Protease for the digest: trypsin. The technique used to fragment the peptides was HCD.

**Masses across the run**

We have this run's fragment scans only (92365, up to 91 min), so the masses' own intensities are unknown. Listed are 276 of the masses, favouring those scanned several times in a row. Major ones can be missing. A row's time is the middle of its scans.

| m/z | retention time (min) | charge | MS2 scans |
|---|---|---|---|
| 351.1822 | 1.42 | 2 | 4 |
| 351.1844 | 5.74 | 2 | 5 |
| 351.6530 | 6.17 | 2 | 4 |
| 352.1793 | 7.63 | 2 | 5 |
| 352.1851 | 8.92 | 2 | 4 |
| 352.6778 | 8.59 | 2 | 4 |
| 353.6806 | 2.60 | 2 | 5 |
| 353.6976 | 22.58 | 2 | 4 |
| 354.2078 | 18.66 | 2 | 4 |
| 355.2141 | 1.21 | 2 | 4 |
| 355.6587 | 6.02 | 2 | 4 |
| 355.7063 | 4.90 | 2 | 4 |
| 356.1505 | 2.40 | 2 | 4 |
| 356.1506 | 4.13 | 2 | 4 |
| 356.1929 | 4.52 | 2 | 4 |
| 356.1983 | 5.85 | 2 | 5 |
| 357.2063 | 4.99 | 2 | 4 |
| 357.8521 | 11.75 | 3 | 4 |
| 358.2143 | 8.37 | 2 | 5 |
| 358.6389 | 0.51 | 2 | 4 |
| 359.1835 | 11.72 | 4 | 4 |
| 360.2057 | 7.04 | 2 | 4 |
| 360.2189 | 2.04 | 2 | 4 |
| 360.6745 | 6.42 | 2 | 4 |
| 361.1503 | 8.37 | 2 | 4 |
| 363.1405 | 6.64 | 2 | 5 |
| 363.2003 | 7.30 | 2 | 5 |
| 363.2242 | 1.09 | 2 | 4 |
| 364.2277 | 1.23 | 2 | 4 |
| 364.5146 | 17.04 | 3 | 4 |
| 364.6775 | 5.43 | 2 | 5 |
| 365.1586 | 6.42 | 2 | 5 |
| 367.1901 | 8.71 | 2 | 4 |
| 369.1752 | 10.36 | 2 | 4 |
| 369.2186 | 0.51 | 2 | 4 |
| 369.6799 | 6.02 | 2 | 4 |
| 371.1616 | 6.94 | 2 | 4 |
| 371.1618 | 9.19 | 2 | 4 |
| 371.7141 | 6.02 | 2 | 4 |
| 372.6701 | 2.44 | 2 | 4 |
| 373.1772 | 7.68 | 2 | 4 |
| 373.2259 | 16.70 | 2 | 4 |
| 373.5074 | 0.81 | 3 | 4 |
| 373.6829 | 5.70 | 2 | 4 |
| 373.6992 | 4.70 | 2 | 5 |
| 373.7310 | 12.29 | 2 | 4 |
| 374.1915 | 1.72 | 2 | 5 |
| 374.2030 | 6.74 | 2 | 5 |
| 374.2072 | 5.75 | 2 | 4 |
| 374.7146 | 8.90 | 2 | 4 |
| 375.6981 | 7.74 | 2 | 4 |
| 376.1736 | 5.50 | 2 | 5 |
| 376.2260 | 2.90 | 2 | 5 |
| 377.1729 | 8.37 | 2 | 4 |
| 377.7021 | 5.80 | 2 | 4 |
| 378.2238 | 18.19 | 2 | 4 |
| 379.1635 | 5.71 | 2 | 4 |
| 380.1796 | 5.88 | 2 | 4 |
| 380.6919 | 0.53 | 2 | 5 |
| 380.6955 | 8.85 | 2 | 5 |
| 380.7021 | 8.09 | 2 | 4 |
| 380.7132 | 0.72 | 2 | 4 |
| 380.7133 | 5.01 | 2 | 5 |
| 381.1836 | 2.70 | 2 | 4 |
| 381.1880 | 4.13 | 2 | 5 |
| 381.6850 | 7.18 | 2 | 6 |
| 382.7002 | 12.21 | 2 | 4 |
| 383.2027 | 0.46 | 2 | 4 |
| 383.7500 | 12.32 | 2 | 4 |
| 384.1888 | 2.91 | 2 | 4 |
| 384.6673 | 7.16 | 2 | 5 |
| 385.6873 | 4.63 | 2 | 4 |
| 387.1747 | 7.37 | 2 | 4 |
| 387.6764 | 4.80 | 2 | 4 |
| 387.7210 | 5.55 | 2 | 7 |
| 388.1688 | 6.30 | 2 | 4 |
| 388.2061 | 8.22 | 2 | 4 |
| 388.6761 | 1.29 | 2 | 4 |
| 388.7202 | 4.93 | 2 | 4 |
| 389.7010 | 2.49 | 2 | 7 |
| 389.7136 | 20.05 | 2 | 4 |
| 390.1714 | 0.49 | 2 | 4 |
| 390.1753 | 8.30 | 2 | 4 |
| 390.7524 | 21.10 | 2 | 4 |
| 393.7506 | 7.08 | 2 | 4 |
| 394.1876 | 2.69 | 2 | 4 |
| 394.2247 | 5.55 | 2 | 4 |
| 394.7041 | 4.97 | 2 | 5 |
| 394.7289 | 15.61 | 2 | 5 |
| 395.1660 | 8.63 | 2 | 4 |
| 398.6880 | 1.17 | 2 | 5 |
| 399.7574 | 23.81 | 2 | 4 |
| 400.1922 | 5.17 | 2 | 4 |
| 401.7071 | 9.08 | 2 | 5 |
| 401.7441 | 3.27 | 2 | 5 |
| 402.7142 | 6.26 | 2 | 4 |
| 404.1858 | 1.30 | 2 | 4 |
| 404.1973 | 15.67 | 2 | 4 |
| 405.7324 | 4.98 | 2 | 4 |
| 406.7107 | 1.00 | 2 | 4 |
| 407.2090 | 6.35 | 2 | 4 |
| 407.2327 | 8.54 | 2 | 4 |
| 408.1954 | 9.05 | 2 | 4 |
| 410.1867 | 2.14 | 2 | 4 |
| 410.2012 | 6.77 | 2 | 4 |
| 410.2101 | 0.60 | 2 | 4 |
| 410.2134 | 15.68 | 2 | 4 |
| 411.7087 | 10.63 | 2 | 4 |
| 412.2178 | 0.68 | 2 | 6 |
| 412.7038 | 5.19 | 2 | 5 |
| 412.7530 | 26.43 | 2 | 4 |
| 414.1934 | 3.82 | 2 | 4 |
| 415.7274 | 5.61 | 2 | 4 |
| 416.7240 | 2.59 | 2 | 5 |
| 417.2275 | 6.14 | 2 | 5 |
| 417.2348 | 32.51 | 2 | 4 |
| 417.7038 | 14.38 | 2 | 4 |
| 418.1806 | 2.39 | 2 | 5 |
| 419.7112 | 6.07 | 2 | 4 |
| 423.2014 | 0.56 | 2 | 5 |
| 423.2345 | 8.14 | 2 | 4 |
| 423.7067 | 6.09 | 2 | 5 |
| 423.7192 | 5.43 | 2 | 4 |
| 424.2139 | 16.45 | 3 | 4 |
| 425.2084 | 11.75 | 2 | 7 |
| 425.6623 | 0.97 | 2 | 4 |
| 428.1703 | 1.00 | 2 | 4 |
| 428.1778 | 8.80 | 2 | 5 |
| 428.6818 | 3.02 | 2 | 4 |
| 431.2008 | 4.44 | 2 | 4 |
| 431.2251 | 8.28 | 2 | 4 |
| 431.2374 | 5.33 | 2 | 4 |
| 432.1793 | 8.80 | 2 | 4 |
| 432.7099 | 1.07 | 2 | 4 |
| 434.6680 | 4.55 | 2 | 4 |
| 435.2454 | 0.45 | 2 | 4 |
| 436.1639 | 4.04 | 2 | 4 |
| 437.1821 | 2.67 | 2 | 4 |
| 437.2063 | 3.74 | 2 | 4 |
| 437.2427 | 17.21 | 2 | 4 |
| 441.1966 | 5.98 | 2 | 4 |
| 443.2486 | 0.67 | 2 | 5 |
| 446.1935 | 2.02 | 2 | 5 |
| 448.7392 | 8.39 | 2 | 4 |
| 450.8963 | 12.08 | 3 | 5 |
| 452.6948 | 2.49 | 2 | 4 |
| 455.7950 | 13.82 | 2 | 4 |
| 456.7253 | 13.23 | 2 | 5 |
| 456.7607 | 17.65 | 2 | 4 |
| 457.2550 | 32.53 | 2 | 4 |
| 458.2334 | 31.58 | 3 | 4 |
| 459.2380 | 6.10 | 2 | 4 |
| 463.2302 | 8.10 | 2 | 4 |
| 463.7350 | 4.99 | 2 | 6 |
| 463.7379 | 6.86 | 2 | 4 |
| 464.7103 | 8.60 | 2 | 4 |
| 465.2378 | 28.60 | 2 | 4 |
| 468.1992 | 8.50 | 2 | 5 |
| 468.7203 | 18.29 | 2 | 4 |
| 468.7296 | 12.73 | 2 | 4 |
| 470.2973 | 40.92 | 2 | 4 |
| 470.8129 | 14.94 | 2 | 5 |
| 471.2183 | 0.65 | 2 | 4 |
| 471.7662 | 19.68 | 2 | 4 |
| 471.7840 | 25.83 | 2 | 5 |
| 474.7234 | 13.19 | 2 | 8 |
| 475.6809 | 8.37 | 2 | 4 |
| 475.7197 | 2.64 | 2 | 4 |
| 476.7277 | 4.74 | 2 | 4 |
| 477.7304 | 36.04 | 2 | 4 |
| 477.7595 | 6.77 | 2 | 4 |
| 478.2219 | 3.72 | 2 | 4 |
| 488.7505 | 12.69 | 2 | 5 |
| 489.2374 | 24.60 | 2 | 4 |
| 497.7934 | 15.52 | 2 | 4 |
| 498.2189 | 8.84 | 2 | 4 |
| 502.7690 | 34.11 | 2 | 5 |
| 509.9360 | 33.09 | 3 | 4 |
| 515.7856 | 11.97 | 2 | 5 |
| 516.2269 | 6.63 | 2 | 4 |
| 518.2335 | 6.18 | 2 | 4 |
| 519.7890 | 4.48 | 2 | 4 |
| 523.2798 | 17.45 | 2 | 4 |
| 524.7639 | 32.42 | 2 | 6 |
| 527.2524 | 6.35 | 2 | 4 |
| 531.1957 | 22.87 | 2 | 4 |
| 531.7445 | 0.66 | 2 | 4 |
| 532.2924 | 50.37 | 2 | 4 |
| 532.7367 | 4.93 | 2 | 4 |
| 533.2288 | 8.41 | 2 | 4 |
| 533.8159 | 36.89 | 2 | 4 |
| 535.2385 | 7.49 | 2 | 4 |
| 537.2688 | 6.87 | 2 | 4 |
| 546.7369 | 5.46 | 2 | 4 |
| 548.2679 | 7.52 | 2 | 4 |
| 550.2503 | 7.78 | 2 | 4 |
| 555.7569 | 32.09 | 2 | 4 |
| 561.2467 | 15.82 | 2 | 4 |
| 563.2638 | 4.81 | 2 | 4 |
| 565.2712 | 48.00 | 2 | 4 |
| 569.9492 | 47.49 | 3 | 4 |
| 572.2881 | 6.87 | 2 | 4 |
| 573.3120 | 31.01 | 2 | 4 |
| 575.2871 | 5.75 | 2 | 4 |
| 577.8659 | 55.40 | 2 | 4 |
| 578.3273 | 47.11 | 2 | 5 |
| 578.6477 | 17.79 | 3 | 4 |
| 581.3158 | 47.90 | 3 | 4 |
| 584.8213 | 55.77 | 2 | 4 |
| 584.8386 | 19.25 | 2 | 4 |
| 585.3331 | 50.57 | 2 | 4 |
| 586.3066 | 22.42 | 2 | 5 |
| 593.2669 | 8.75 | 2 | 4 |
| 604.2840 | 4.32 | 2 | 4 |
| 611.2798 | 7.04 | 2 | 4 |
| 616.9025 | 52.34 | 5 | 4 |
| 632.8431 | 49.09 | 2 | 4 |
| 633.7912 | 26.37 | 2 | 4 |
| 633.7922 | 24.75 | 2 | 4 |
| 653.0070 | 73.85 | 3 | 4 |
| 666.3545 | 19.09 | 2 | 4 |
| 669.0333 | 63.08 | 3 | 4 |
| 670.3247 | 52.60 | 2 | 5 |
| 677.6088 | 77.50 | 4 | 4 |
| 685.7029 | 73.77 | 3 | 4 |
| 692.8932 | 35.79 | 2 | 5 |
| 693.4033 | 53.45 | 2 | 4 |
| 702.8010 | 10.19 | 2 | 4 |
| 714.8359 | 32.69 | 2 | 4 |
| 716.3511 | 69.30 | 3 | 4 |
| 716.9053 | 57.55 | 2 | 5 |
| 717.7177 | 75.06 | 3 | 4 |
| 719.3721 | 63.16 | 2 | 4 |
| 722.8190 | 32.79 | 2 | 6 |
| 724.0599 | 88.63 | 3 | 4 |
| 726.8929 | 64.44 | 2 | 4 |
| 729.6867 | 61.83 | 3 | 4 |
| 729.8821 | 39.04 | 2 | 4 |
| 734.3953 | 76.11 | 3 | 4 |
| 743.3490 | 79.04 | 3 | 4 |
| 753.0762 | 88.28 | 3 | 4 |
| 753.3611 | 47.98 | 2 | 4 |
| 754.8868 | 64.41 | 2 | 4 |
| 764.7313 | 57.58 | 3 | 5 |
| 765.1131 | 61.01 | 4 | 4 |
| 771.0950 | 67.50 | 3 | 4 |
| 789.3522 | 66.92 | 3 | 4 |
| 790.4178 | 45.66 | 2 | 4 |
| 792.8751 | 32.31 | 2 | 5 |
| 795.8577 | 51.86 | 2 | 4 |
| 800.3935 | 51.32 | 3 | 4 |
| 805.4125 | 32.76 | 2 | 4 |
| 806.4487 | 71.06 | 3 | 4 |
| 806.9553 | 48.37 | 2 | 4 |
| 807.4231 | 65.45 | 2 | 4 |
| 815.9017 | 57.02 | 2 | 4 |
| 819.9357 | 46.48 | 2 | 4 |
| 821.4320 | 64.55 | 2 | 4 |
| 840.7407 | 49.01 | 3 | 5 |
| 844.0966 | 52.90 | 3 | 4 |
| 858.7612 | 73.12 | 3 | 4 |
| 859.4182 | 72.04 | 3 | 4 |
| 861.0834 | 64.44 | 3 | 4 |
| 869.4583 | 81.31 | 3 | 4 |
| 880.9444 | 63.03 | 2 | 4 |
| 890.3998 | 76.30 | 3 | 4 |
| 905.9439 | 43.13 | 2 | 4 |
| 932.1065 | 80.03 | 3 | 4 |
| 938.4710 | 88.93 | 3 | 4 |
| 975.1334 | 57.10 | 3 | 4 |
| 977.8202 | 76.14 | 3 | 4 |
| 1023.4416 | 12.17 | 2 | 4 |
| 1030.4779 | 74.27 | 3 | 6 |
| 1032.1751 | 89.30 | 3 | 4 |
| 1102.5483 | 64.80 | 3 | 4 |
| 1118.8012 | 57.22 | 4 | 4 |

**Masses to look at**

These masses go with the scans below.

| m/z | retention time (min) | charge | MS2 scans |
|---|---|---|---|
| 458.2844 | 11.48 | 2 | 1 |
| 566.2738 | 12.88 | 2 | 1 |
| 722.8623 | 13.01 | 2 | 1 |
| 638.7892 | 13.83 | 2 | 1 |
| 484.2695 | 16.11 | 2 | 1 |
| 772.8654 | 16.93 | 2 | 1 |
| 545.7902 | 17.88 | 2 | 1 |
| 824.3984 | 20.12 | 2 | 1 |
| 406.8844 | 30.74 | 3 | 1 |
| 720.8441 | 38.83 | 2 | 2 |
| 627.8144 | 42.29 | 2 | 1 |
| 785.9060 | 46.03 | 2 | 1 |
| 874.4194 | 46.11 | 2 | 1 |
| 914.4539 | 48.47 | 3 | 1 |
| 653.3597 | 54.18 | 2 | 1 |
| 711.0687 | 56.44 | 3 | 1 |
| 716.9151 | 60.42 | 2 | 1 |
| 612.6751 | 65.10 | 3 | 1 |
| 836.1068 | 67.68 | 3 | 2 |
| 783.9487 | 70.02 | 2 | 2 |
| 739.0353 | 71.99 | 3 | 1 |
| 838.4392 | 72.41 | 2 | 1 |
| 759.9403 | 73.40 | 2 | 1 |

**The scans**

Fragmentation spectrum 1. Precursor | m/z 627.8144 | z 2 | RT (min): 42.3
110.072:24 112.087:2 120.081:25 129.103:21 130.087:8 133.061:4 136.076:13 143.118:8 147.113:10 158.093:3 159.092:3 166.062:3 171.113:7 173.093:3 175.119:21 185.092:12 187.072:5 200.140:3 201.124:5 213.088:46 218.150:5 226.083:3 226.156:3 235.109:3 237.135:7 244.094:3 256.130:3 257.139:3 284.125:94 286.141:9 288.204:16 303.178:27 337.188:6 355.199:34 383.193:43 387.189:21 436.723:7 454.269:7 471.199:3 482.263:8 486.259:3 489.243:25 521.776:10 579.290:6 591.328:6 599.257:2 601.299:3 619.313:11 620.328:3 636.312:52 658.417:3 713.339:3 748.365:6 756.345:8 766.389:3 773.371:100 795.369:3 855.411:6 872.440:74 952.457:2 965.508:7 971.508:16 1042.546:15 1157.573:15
Matched peaks: y1+ +R (175.119), y2+ +Q (303.178), y4+ +GE (489.243), y5+ +F (636.312), y6+ +H (773.371), y6++ (387.189), y7+ +V (872.440), y7++ (436.723), y8+ +V (971.508), y8++ (486.259), y9+ +A (1042.546), y9++ (521.776), y10+ +D (1157.573), y10++ (579.290), b2+ +PD (213.088), b3+ +A (284.125), b4+ +V (383.193), b5+ +V (482.263), b7+ +HF (766.389), b9+ +GE (952.457), y1-NH3+ (158.093), y6-NH3+ (756.345), y7-NH3+ (855.411), a2+ (185.092), a3+ (256.130), a4+ (355.199), a5+ (454.269), internal AV-CO (143.118), internal AV (171.113), internal DA (187.072), internal VH (237.135), internal DAV (286.141), internal HFGE (471.199), Imm-H (110.072), Imm-R-NH3 (112.087), Imm-F (120.081)
ID: PDAVVHFGEQR, 99%

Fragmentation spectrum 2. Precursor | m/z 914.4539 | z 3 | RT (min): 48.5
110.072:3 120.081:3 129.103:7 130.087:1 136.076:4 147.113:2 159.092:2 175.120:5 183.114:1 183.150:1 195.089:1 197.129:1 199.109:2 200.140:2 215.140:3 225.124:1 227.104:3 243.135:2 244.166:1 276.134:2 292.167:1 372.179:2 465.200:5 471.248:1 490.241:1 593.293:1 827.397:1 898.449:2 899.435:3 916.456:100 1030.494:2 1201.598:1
Matched peaks: no ion series assigned
ID: unidentified

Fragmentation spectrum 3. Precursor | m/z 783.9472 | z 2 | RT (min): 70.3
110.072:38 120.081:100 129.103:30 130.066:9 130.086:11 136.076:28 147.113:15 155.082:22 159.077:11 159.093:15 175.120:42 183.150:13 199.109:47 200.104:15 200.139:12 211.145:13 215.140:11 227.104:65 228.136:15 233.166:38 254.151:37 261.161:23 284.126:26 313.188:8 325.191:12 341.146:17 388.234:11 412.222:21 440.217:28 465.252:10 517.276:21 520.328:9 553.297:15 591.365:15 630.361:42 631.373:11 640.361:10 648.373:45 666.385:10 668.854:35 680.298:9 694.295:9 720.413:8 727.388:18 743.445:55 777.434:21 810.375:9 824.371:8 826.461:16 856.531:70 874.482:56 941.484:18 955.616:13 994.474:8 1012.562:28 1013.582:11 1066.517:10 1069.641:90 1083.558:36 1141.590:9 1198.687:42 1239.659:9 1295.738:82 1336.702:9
Matched peaks: y1+ +R (175.120), y3+ +NV (388.234), y4+ +E (517.276), y5+ +L (630.361), y6+ +L (743.445), y7+ +L (856.531), y10+ +GGV (1069.641), y11+ +E (1198.687), y12+ +P (1295.738), y12++ (648.373), b2+ +AS (159.077), b3-H2O+ (254.151), internal PEG (284.126), internal PEGG (341.146), internal PEGGV (440.217), internal PEGGVL (553.297)
ID: ASLPEGGVLLLENVR, 99%

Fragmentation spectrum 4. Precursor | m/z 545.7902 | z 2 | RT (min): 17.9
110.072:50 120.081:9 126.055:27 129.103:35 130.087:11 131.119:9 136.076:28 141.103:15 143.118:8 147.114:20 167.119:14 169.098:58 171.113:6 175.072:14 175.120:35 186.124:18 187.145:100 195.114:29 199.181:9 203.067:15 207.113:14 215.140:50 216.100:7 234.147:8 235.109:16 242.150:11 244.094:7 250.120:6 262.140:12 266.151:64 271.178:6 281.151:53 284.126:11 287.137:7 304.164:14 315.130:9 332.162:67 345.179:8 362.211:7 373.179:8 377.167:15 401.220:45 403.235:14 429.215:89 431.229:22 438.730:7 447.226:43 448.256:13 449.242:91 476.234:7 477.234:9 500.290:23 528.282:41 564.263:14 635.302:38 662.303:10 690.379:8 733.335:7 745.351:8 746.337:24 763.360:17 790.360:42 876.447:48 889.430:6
Matched peaks: y1+ +K (147.114), y2+ +S (234.147), y3+ +Q (362.211), y4+ +D (477.234), y5+ +S (564.263), y6+ +A (635.302), y7+ +Q (763.360), y8+ +L (876.447), y8++ (438.730), b2+ +TL (215.140), y1-H2O+ (129.103), y1-NH3+ (130.087), y3-NH3+ (345.179), y7-H2O+ (745.351), y7-NH3+ (746.337), y7-H2O++ (373.179), a2+ (187.145), internal QAS (287.137)
ID: TLLQASDQSK, 99%

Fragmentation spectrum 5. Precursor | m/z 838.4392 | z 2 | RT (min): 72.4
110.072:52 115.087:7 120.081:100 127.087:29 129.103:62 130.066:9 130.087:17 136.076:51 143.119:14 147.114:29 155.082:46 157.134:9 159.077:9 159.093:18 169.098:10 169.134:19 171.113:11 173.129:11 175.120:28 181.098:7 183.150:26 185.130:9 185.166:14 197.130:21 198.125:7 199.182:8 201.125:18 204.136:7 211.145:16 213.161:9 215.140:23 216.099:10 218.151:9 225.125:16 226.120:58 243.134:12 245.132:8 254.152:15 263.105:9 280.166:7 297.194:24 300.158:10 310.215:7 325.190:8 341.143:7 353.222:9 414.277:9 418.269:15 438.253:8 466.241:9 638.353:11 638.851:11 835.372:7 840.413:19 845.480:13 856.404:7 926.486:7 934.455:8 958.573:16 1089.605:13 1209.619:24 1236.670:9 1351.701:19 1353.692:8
Matched peaks: y1+ +K (147.114), y2+ +A (218.151), y4+ +SL (418.269), y8+ (845.480), y10+ +ML (1089.605), y11+ +F (1236.670), y12+ +D (1351.701), b2+ +GP (155.082), b3+ +A (226.120), b4+ +V (325.190), y1-H2O+ (129.103), y1-NH3+ (130.087), y2-NH3+ (201.125), a2+ (127.087), a3+ (198.125), a4+ (297.194), Imm-F (120.081)
ID: GPAVDFMLEQAVSLAK, 99%

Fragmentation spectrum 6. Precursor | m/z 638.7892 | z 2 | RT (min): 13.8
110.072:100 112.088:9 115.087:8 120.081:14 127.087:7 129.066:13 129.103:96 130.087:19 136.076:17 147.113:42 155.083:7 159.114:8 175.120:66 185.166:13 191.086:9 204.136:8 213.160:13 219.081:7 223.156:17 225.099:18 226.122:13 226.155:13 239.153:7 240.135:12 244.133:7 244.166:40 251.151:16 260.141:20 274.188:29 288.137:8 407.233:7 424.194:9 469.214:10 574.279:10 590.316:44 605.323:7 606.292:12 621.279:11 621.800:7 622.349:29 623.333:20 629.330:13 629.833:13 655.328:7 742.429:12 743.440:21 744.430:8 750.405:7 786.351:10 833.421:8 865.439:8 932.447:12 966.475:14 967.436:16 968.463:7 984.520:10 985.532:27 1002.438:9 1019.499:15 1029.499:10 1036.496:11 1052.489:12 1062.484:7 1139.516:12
Matched peaks: y1+ +R (175.120), y2+ +V (274.188), y8+ (1052.489), y9+ +S (1139.516), b2+ +HS (225.099), Imm-H (110.072), Imm-R-NH3 (112.088), Imm-F (120.081), Imm-Y (136.076)
ID: HSSYFHEDVR, 98%

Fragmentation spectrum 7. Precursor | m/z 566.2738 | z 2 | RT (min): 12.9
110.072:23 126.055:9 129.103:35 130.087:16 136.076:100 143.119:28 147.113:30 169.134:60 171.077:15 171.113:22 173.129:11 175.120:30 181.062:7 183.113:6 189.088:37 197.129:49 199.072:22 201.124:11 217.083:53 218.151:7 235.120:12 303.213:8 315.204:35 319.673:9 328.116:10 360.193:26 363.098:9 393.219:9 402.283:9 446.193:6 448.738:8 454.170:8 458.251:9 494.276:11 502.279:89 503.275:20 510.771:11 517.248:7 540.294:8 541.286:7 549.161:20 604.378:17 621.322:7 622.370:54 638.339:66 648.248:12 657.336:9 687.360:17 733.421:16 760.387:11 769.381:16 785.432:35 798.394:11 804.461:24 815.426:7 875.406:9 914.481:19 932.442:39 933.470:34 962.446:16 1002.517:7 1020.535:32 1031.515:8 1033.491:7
Matched peaks: y1+ +K (147.113), y2+ +R (303.213), y3+ +V (402.283), y5+ +GY (622.370), y6+ +Y (785.432), y6++ (393.219), y7+ +E (914.481), b2+ +ES (217.083), y1-H2O+ (129.103), y1-NH3+ (130.087), y7-H2O++ (448.738), b2-H2O+ (199.072), b3-H2O+ (328.116), a2+ (189.088), Imm-Y (136.076)
ID: ESEYGYVRK with an M+1 precursor, 90%

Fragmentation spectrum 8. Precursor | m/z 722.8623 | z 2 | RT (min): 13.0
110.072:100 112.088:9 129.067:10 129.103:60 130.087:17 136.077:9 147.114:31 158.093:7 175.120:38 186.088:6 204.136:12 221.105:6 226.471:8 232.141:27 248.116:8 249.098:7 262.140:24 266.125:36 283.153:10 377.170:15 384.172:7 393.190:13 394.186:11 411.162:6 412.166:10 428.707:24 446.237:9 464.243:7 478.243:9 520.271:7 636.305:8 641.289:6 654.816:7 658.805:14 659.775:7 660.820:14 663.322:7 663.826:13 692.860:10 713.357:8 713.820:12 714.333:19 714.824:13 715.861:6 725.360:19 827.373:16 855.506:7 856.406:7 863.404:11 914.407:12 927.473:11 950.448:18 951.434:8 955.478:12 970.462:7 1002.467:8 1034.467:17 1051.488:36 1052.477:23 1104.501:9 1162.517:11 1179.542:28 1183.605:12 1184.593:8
Matched peaks: y1+ +K (147.114), y2+ +D (262.140), y3+ +D (377.170), b6+ (714.333), b7++ +A (393.190), b8+ +A (856.406), b8++ (428.707), b9+ +V (955.478), b9++ (478.243), b11+ +ID (1183.605), y1-H2O+ (129.103), y1-NH3+ (130.087), b12-NH3++ (641.289), internal HGA (266.125), Imm-H (110.072), Imm-R-NH3 (112.088), Imm-Y (136.077)
ID: ARYEHGAAVIDDK, 98%

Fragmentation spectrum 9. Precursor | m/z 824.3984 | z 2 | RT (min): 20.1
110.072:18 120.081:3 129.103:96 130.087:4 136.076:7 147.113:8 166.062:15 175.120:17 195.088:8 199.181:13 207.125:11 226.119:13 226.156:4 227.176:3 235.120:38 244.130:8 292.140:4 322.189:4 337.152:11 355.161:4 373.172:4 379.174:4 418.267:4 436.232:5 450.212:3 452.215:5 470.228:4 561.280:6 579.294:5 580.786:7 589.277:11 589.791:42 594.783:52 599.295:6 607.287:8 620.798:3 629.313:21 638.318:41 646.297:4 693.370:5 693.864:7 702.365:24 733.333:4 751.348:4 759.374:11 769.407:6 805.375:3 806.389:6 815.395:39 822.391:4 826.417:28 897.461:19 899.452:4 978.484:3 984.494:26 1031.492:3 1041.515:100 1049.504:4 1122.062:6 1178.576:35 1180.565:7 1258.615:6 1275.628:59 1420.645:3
Matched peaks: y1+ +R (175.120), y2+ +F (322.189), y3+ +N (436.232), y4+ +Y (599.295), y6+ +GL (769.407), y7+ +G (826.417), y8+ +A (897.461), y9+ +S (984.494), y10+ +G (1041.515), y11+ +H (1178.576), y11++ (589.791), y12+ +P (1275.628), y12++ (638.318), y13++ +K (702.365), b3+ +EDK (373.172), b4+ +P (470.228), b5+ +H (607.287), b11+ (1049.504), y11-H2O++ (580.786), y12-H2O++ (629.313), b3-H2O+ (355.161), b4-H2O+ (452.215), b5-H2O+ (589.277), b6-H2O+ (646.297), b7-H2O+ (733.333), b11-H2O+ (1031.492), a5+ (579.294), p-H2O++ (815.395), internal HG (195.088), internal PH-CO (207.125), internal KP (226.156), internal PH (235.120), internal DK (244.130), internal PHG (292.140), internal PHGS (379.174), internal PHGSA (450.212), Imm-H (110.072), Imm-F (120.081), Imm-Y (136.076)
ID: EDKPHGSAGGLYNFR, 99%

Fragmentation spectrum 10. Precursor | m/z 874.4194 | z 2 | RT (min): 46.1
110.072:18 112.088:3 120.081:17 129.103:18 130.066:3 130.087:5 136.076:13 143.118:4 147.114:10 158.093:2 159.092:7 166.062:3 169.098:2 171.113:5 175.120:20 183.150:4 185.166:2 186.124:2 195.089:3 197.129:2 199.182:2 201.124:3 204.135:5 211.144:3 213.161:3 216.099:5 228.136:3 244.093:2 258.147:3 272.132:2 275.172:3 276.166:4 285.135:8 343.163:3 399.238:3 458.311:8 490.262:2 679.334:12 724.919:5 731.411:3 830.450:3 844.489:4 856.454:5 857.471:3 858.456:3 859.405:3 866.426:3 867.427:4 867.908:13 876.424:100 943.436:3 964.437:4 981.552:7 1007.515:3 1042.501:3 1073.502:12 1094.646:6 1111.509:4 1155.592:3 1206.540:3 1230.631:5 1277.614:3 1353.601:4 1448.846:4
Matched peaks: y1+ +K (147.114), y2+ +G (204.135), y3+ +A (275.172), y5+ +SQ (490.262), b8+ (964.437), b9+ +F (1111.509), y1-H2O+ (129.103), y1-NH3+ (130.087), y2-H2O+ (186.124), y3-NH3+ (258.147), Imm-R-NH3 (112.088), Imm-F (120.081), Imm-Y (136.076)
ID: ATERDVYEFFSQAGK, 90%

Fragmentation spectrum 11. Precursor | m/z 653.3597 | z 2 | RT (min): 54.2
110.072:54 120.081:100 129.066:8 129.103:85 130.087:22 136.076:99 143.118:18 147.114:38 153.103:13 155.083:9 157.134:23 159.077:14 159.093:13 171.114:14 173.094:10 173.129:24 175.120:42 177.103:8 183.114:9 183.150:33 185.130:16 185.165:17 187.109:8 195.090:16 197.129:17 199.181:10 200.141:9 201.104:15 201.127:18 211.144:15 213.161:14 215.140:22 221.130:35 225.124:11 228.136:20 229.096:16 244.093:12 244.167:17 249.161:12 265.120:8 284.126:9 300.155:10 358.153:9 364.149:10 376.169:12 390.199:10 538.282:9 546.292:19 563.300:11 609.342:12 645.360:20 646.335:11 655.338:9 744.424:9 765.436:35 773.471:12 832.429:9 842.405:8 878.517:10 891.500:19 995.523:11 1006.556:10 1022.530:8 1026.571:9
Matched peaks: no ion series assigned
ID: unassigned

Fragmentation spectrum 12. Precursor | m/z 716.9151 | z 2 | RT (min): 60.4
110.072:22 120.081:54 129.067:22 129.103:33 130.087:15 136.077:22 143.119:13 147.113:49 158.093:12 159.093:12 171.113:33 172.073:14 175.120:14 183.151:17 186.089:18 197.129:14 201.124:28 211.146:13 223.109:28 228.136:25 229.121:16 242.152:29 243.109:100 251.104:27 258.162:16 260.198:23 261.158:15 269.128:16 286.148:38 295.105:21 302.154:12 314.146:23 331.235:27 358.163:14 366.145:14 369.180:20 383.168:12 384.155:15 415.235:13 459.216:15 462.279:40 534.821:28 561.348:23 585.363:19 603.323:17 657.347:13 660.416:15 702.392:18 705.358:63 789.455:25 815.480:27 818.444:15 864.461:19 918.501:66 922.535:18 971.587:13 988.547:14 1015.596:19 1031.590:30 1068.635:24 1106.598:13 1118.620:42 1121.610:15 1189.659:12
Matched peaks: no ion series assigned
ID: not identified

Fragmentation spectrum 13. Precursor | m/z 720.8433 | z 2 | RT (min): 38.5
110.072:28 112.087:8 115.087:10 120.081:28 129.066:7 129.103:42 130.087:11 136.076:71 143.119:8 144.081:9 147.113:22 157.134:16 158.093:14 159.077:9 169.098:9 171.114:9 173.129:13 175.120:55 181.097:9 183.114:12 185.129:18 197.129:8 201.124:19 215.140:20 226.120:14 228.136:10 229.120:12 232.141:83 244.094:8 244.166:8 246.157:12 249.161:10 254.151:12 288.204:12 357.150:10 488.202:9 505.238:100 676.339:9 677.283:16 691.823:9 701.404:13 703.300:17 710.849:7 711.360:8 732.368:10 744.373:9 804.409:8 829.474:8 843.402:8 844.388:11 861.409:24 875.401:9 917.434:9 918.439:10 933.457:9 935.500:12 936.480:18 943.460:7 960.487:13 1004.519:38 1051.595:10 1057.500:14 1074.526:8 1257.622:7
Matched peaks: y1+ +R (175.120), y2+ +A (246.157), y6+ (676.339), y7+ +Q (804.409), y8+ +E (933.457), y1-NH3+ (158.093), b2-H2O+ (169.098), Imm-R-NH3 (112.087), Imm-Y (136.076)
ID: VSASYEQALMDAR, 90%

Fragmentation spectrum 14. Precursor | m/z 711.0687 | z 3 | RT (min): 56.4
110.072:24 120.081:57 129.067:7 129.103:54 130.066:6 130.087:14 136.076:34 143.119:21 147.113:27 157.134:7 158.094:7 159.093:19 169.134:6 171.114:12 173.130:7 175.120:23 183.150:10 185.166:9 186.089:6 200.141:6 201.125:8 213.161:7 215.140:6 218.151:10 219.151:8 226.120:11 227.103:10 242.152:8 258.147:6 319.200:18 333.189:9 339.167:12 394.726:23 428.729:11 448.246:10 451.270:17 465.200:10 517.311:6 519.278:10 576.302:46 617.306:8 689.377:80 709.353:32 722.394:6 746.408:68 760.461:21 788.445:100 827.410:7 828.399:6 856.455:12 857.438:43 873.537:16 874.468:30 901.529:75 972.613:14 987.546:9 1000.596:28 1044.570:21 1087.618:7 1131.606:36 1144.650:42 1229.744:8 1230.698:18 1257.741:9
Matched peaks: y1+ +K (147.113), y2+ +A (218.151), y3+ +T (319.200), y4+ +E (448.246), y5+ +A (519.278), y6+ +G (576.302), y8+ +GL (746.408), y9+ +Q (874.468), y10+ +I (987.546), y11+ +G (1044.570), y12+ +S (1131.606), b6+ (689.377), b7+ +V (788.445), b7++ (394.726), b8+ +L (901.529), b8++ (451.270), b9+ +V (1000.596), b11+ +SG (1144.650), b12+ +I (1257.741), y1-H2O+ (129.103), y1-NH3+ (130.087), y2-H2O+ (200.141), y2-NH3+ (201.125), y9-H2O+ (856.455), y9-NH3+ (857.438), y9-H2O++ (428.729), a8+ (873.537), a12+ (1229.744), internal GA (129.067), internal GI-CO (143.119), internal QG-CO (158.094), internal GI (171.114), internal VL-CO (185.166), internal QG (186.089), internal VL (213.161), internal IQ (242.152), internal SGI (258.147), Imm-F (120.081)
ID: RLFASNVLVSGIQGLGAETAK, 99%

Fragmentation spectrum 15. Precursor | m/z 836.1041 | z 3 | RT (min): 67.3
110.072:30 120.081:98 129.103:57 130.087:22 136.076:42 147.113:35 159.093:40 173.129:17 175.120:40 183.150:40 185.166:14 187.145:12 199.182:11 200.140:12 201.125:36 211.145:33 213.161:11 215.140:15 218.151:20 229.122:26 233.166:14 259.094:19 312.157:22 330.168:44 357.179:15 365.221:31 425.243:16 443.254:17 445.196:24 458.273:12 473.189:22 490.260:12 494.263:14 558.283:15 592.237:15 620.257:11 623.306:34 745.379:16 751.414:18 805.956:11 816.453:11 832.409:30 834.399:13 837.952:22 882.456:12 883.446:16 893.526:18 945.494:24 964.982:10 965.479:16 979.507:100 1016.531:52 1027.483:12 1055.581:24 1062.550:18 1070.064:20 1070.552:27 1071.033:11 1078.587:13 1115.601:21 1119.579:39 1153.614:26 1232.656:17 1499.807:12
Matched peaks: y1+ +R (175.120), y7+ (751.414), y8+ +M (882.456), y9+ +P (979.507), y9++ (490.260), y10+ +V (1078.587), b2+ +SL (201.125), b4+ +TR (458.273), b8+ (893.526), b10+ +ME (1153.614), a2+ (173.129), Imm-F (120.081)
ID: SLTRPPIQMEFQVPMFTASGLR, 90%

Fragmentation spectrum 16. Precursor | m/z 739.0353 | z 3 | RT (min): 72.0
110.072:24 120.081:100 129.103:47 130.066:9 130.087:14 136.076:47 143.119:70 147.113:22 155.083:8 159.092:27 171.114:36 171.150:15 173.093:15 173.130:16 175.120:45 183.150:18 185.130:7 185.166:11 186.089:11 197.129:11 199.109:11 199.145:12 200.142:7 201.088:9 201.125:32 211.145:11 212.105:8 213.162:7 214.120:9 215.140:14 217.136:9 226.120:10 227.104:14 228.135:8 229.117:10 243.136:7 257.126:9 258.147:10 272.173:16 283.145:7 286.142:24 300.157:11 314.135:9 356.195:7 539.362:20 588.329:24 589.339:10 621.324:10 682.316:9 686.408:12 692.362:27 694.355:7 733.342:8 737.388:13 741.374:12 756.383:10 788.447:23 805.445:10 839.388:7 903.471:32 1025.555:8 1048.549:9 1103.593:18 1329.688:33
Matched peaks: y1+ +R (175.120), y5+ (621.324), y6+ +A (692.362), y7+ +L (805.445), b2+ +VV (199.145), a2+ (171.150), Imm-F (120.081), Imm-Y (136.076)
ID: VVYFVNSGTEANELAMLMAR, 90%

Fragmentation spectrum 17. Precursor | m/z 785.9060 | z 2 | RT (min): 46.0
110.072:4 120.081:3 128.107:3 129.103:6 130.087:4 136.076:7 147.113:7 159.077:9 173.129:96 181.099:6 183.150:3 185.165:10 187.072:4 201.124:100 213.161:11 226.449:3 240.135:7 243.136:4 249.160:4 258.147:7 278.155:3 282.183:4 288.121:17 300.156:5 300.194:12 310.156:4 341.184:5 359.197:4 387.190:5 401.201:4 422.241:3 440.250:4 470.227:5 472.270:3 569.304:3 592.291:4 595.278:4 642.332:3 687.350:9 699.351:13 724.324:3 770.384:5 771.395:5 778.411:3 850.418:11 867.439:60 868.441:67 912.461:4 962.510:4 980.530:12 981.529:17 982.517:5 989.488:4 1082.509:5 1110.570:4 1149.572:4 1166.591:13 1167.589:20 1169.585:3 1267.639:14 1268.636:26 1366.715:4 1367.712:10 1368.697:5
Matched peaks: y1+ +K (147.113), y2+ +M (278.155), y5+ +TTD (595.278), y6+ +E (724.324), y10+ (1082.509), b2+ +IV (213.161), y1-H2O+ (129.103), y1-NH3+ (130.087), a2+ (185.165), Imm-Y (136.076)
ID: IVLYGTTVETTDMK, 70%

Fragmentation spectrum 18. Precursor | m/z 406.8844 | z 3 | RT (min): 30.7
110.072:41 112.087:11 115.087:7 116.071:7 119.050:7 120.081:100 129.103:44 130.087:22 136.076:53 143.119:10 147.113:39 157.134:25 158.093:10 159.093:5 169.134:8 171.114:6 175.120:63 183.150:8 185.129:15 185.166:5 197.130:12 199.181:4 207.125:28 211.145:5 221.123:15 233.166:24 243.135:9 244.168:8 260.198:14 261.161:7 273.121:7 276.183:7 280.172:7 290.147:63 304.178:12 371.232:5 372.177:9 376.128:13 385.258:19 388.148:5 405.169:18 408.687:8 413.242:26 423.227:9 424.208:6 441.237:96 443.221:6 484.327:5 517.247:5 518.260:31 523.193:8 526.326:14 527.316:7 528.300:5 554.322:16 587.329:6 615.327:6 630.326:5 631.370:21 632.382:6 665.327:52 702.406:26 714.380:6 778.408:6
Matched peaks: y1+ +R (175.120), y2+ +D (290.147), y4+ +LD (518.260), y5+ +F (665.327), y6+ +I (778.408), b2+ +RF (304.178), b3+ +H (441.237), b3++ (221.123), b4+ +I (554.322), y1-NH3+ (158.093), y2-NH3+ (273.121), y3-NH3+ (388.148), b3-H2O+ (423.227), b3-NH3+ (424.208), a2+ (276.183), a3+ (413.242), a4+ (526.326), internal IF-CO (233.166), internal IF (261.161), Imm-H (110.072), Imm-R-NH3 (112.087), Imm-F (120.081)
ID: RFHIFLDDR, 99%

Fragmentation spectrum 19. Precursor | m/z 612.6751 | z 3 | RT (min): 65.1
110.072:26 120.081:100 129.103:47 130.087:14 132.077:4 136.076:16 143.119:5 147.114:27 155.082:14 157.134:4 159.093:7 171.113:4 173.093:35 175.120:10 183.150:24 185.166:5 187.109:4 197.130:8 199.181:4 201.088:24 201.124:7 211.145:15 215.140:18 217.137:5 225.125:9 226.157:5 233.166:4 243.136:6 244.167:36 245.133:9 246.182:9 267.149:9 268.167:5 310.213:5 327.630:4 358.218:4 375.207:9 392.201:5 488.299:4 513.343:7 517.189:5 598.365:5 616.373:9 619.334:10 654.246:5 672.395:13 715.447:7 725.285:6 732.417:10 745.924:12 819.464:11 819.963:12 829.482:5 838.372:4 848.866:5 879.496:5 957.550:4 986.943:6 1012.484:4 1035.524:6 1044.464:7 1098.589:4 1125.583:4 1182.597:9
Matched peaks: y1+ +K (147.114), y2+ +P (244.167), y3+ +M (375.207), y4+ +L (488.299), y5+ +M (619.334), y6+ +I (732.417), y7+ +F (879.496), b6+ (616.373), b7+ +V (715.447), b7++ (358.218), b8+ +N (829.482), b9+ +Q (957.550), y1-H2O+ (129.103), y1-NH3+ (130.087), y2-H2O+ (226.157), b6-H2O+ (598.365), internal FIM (392.201), Imm-F (120.081)
ID: KLSLSSVNQFIMLMPK, 99%

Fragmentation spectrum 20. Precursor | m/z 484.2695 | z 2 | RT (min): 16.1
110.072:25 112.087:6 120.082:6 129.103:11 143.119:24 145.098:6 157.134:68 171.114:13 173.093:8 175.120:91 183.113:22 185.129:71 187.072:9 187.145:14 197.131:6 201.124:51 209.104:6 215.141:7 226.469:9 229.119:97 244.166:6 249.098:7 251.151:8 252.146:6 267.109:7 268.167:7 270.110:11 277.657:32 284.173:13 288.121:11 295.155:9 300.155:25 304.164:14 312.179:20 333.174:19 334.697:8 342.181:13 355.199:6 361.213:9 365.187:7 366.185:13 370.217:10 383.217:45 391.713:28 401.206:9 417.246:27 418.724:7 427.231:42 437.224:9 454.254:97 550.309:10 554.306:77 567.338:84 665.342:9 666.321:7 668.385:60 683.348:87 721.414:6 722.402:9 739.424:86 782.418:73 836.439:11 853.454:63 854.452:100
Matched peaks: y1+ +R (175.120), y2+ +H (312.179), y3+ +A (383.217), y4+ +A (454.254), y5+ +L (567.338), y5++ (284.173), y6+ +T (668.385), y6++ (334.697), y7+ +A (739.424), y7++ (370.217), y8+ +D (854.452), b2+ +LD (229.119), b3+ +A (300.155), b4+ +T (401.206), y2-NH3+ (295.155), y4-NH3+ (437.224), y5-NH3+ (550.309), y7-H2O+ (721.414), y7-NH3+ (722.402), y7-H2O++ (361.213), y8-H2O+ (836.439), y8-H2O++ (418.724), a2+ (201.124), internal AT-CO (145.098), internal LA-CO (157.134), internal AT (173.093), internal LA (185.129), internal DA (187.072), internal TL-CO (187.145), internal TL-H2O (197.131), internal AH (209.104), internal TL (215.141), internal DAT-H2O (270.110), internal DAT (288.121), Imm-H (110.072), Imm-R-NH3 (112.087)
ID: LDATLAAHR, 99%

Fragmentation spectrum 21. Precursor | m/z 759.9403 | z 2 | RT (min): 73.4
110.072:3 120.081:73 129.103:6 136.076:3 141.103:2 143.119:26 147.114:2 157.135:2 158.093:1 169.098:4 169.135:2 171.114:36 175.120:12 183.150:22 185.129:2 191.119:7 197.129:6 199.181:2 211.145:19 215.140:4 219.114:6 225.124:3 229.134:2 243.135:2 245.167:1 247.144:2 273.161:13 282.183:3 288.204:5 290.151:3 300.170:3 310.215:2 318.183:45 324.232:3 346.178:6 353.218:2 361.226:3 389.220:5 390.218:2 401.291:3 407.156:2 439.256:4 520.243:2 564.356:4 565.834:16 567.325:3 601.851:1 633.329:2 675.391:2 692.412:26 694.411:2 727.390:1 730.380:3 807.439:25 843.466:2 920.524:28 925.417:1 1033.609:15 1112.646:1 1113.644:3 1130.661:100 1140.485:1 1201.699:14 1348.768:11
Matched peaks: y1+ +R (175.120), y2+ +L (288.204), y3+ +I (401.291), y4+ +Y (564.356), y5+ +Q (692.412), y6+ +D (807.439), y7+ +I (920.524), y8+ +L (1033.609), y9+ +P (1130.661), y9++ (565.834), y10+ +A (1201.699), y11+ +F (1348.768), b2+ +AV (171.114), b3+ +F (318.183), b4+ +A (389.220), y1-NH3+ (158.093), y5-NH3+ (675.391), y9-H2O+ (1112.646), y9-NH3+ (1113.644), b3-H2O+ (300.170), a2+ (143.119), a4+ (361.226), internal AP-CO (141.103), internal AP (169.098), internal PL-CO (183.150), internal FA-CO (191.119), internal PL (211.145), internal FA (219.114), internal VF (247.144), internal APL (282.183), internal PLI (324.232), internal DQY (407.156), internal PLID (439.256), internal IDQY (520.243), internal PLIDQY (730.380), Imm-F (120.081), Imm-Y (136.076)
ID: AVFAPLIDQYILR, 99%

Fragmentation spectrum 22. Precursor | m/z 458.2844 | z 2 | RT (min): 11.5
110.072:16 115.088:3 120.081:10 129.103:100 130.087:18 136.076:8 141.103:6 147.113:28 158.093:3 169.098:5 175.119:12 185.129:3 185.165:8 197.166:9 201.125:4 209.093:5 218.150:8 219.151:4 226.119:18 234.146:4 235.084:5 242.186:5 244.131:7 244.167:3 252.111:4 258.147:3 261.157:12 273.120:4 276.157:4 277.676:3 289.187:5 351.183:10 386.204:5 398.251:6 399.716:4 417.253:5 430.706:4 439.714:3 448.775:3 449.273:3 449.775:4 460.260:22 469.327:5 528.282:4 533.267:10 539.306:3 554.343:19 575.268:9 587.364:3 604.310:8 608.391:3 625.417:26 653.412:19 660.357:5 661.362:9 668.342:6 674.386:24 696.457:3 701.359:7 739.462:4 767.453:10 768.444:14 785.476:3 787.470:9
Matched peaks: y1+ +K (147.113), y2+ +A (218.150), y3+ +A (289.187), y7+ (674.386), y8+ +I (787.470), b2+ +KI (242.186), y1-H2O+ (129.103), y1-NH3+ (130.087), y2-NH3+ (201.125), p-NH3++ (449.775)
ID: KISANIAAK, 80%
Further peaks fit a co-eluting peptide: VIPAGSAGGGK [z=2] - y3+ (261.157), y7+ (533.267), y8+ (604.310), y9+ (701.359)

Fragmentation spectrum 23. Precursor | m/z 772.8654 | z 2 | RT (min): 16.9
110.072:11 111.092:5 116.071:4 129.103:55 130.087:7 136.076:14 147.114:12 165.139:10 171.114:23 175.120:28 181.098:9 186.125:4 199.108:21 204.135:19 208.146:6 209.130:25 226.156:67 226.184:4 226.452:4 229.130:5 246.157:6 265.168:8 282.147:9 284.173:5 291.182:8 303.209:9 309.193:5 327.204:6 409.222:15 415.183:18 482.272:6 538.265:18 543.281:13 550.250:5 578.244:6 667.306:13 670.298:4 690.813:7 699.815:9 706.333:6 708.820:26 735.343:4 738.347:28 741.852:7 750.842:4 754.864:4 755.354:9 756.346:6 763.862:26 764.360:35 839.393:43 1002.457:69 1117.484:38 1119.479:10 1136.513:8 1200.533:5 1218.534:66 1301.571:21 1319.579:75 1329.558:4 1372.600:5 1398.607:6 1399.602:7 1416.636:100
Matched peaks: y1+ +R (175.120), y2+ +A (246.157), y3+ +Y (409.222), y4+ +E (538.265), y5+ +E (667.306), y6+ +A (738.347), y7+ +T (839.393), y8+ +Y (1002.457), y9+ +D (1117.484), y10+ +T (1218.534), y11+ +T (1319.579), y12+ +P (1416.636), y12++ (708.820), b2+ +KP (226.156), b3+ +T (327.204), b5+ +TD (543.281), b10+ (1136.513), y2-NH3+ (229.130), y11-H2O+ (1301.571), y12-NH3+ (1399.602), y12-H2O++ (699.815), b2-H2O+ (208.146), b2-NH3+ (209.130), b3-H2O+ (309.193), b10-NH3+ (1119.479), p-H2O++ (763.862), p-NH3++ (764.360), internal PT-CO (171.114), internal PT-H2O (181.098), internal PT (199.108), internal PTTD (415.183), internal PTTDY (578.244), Imm-Y (136.076)
ID: KPTTDYTAEEYAR, 99%

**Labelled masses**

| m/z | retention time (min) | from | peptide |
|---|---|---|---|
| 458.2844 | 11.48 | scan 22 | KISANIAAK (uncertain) |
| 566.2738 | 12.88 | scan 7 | ESEYGYVRK with an M+1 precursor |
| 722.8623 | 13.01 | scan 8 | ARYEHGAAVIDDK |
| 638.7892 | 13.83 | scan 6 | HSSYFHEDVR |
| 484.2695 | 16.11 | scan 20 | LDATLAAHR |
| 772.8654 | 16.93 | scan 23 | KPTTDYTAEEYAR |
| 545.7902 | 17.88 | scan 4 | TLLQASDQSK |
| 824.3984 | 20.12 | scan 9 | EDKPHGSAGGLYNFR |
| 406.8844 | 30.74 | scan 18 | RFHIFLDDR |
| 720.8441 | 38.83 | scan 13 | VSASYEQALMDAR |
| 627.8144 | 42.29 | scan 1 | PDAVVHFGEQR |
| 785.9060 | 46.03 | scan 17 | IVLYGTTVETTDMK (uncertain) |
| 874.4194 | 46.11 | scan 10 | ATERDVYEFFSQAGK |
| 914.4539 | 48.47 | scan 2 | unknown |
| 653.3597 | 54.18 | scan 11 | unknown |
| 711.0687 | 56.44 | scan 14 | RLFASNVLVSGIQGLGAETAK |
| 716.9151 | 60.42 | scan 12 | unknown |
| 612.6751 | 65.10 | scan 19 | KLSLSSVNQFIMLMPK |
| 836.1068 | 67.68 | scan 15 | SLTRPPIQMEFQVPMFTASGLR |
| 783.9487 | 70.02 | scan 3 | ASLPEGGVLLLENVR |
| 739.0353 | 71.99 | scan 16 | VVYFVNSGTEANELAMLMAR |
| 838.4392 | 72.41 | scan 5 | GPAVDFMLEQAVSLAK |
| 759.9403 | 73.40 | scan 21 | AVFAPLIDQYILR |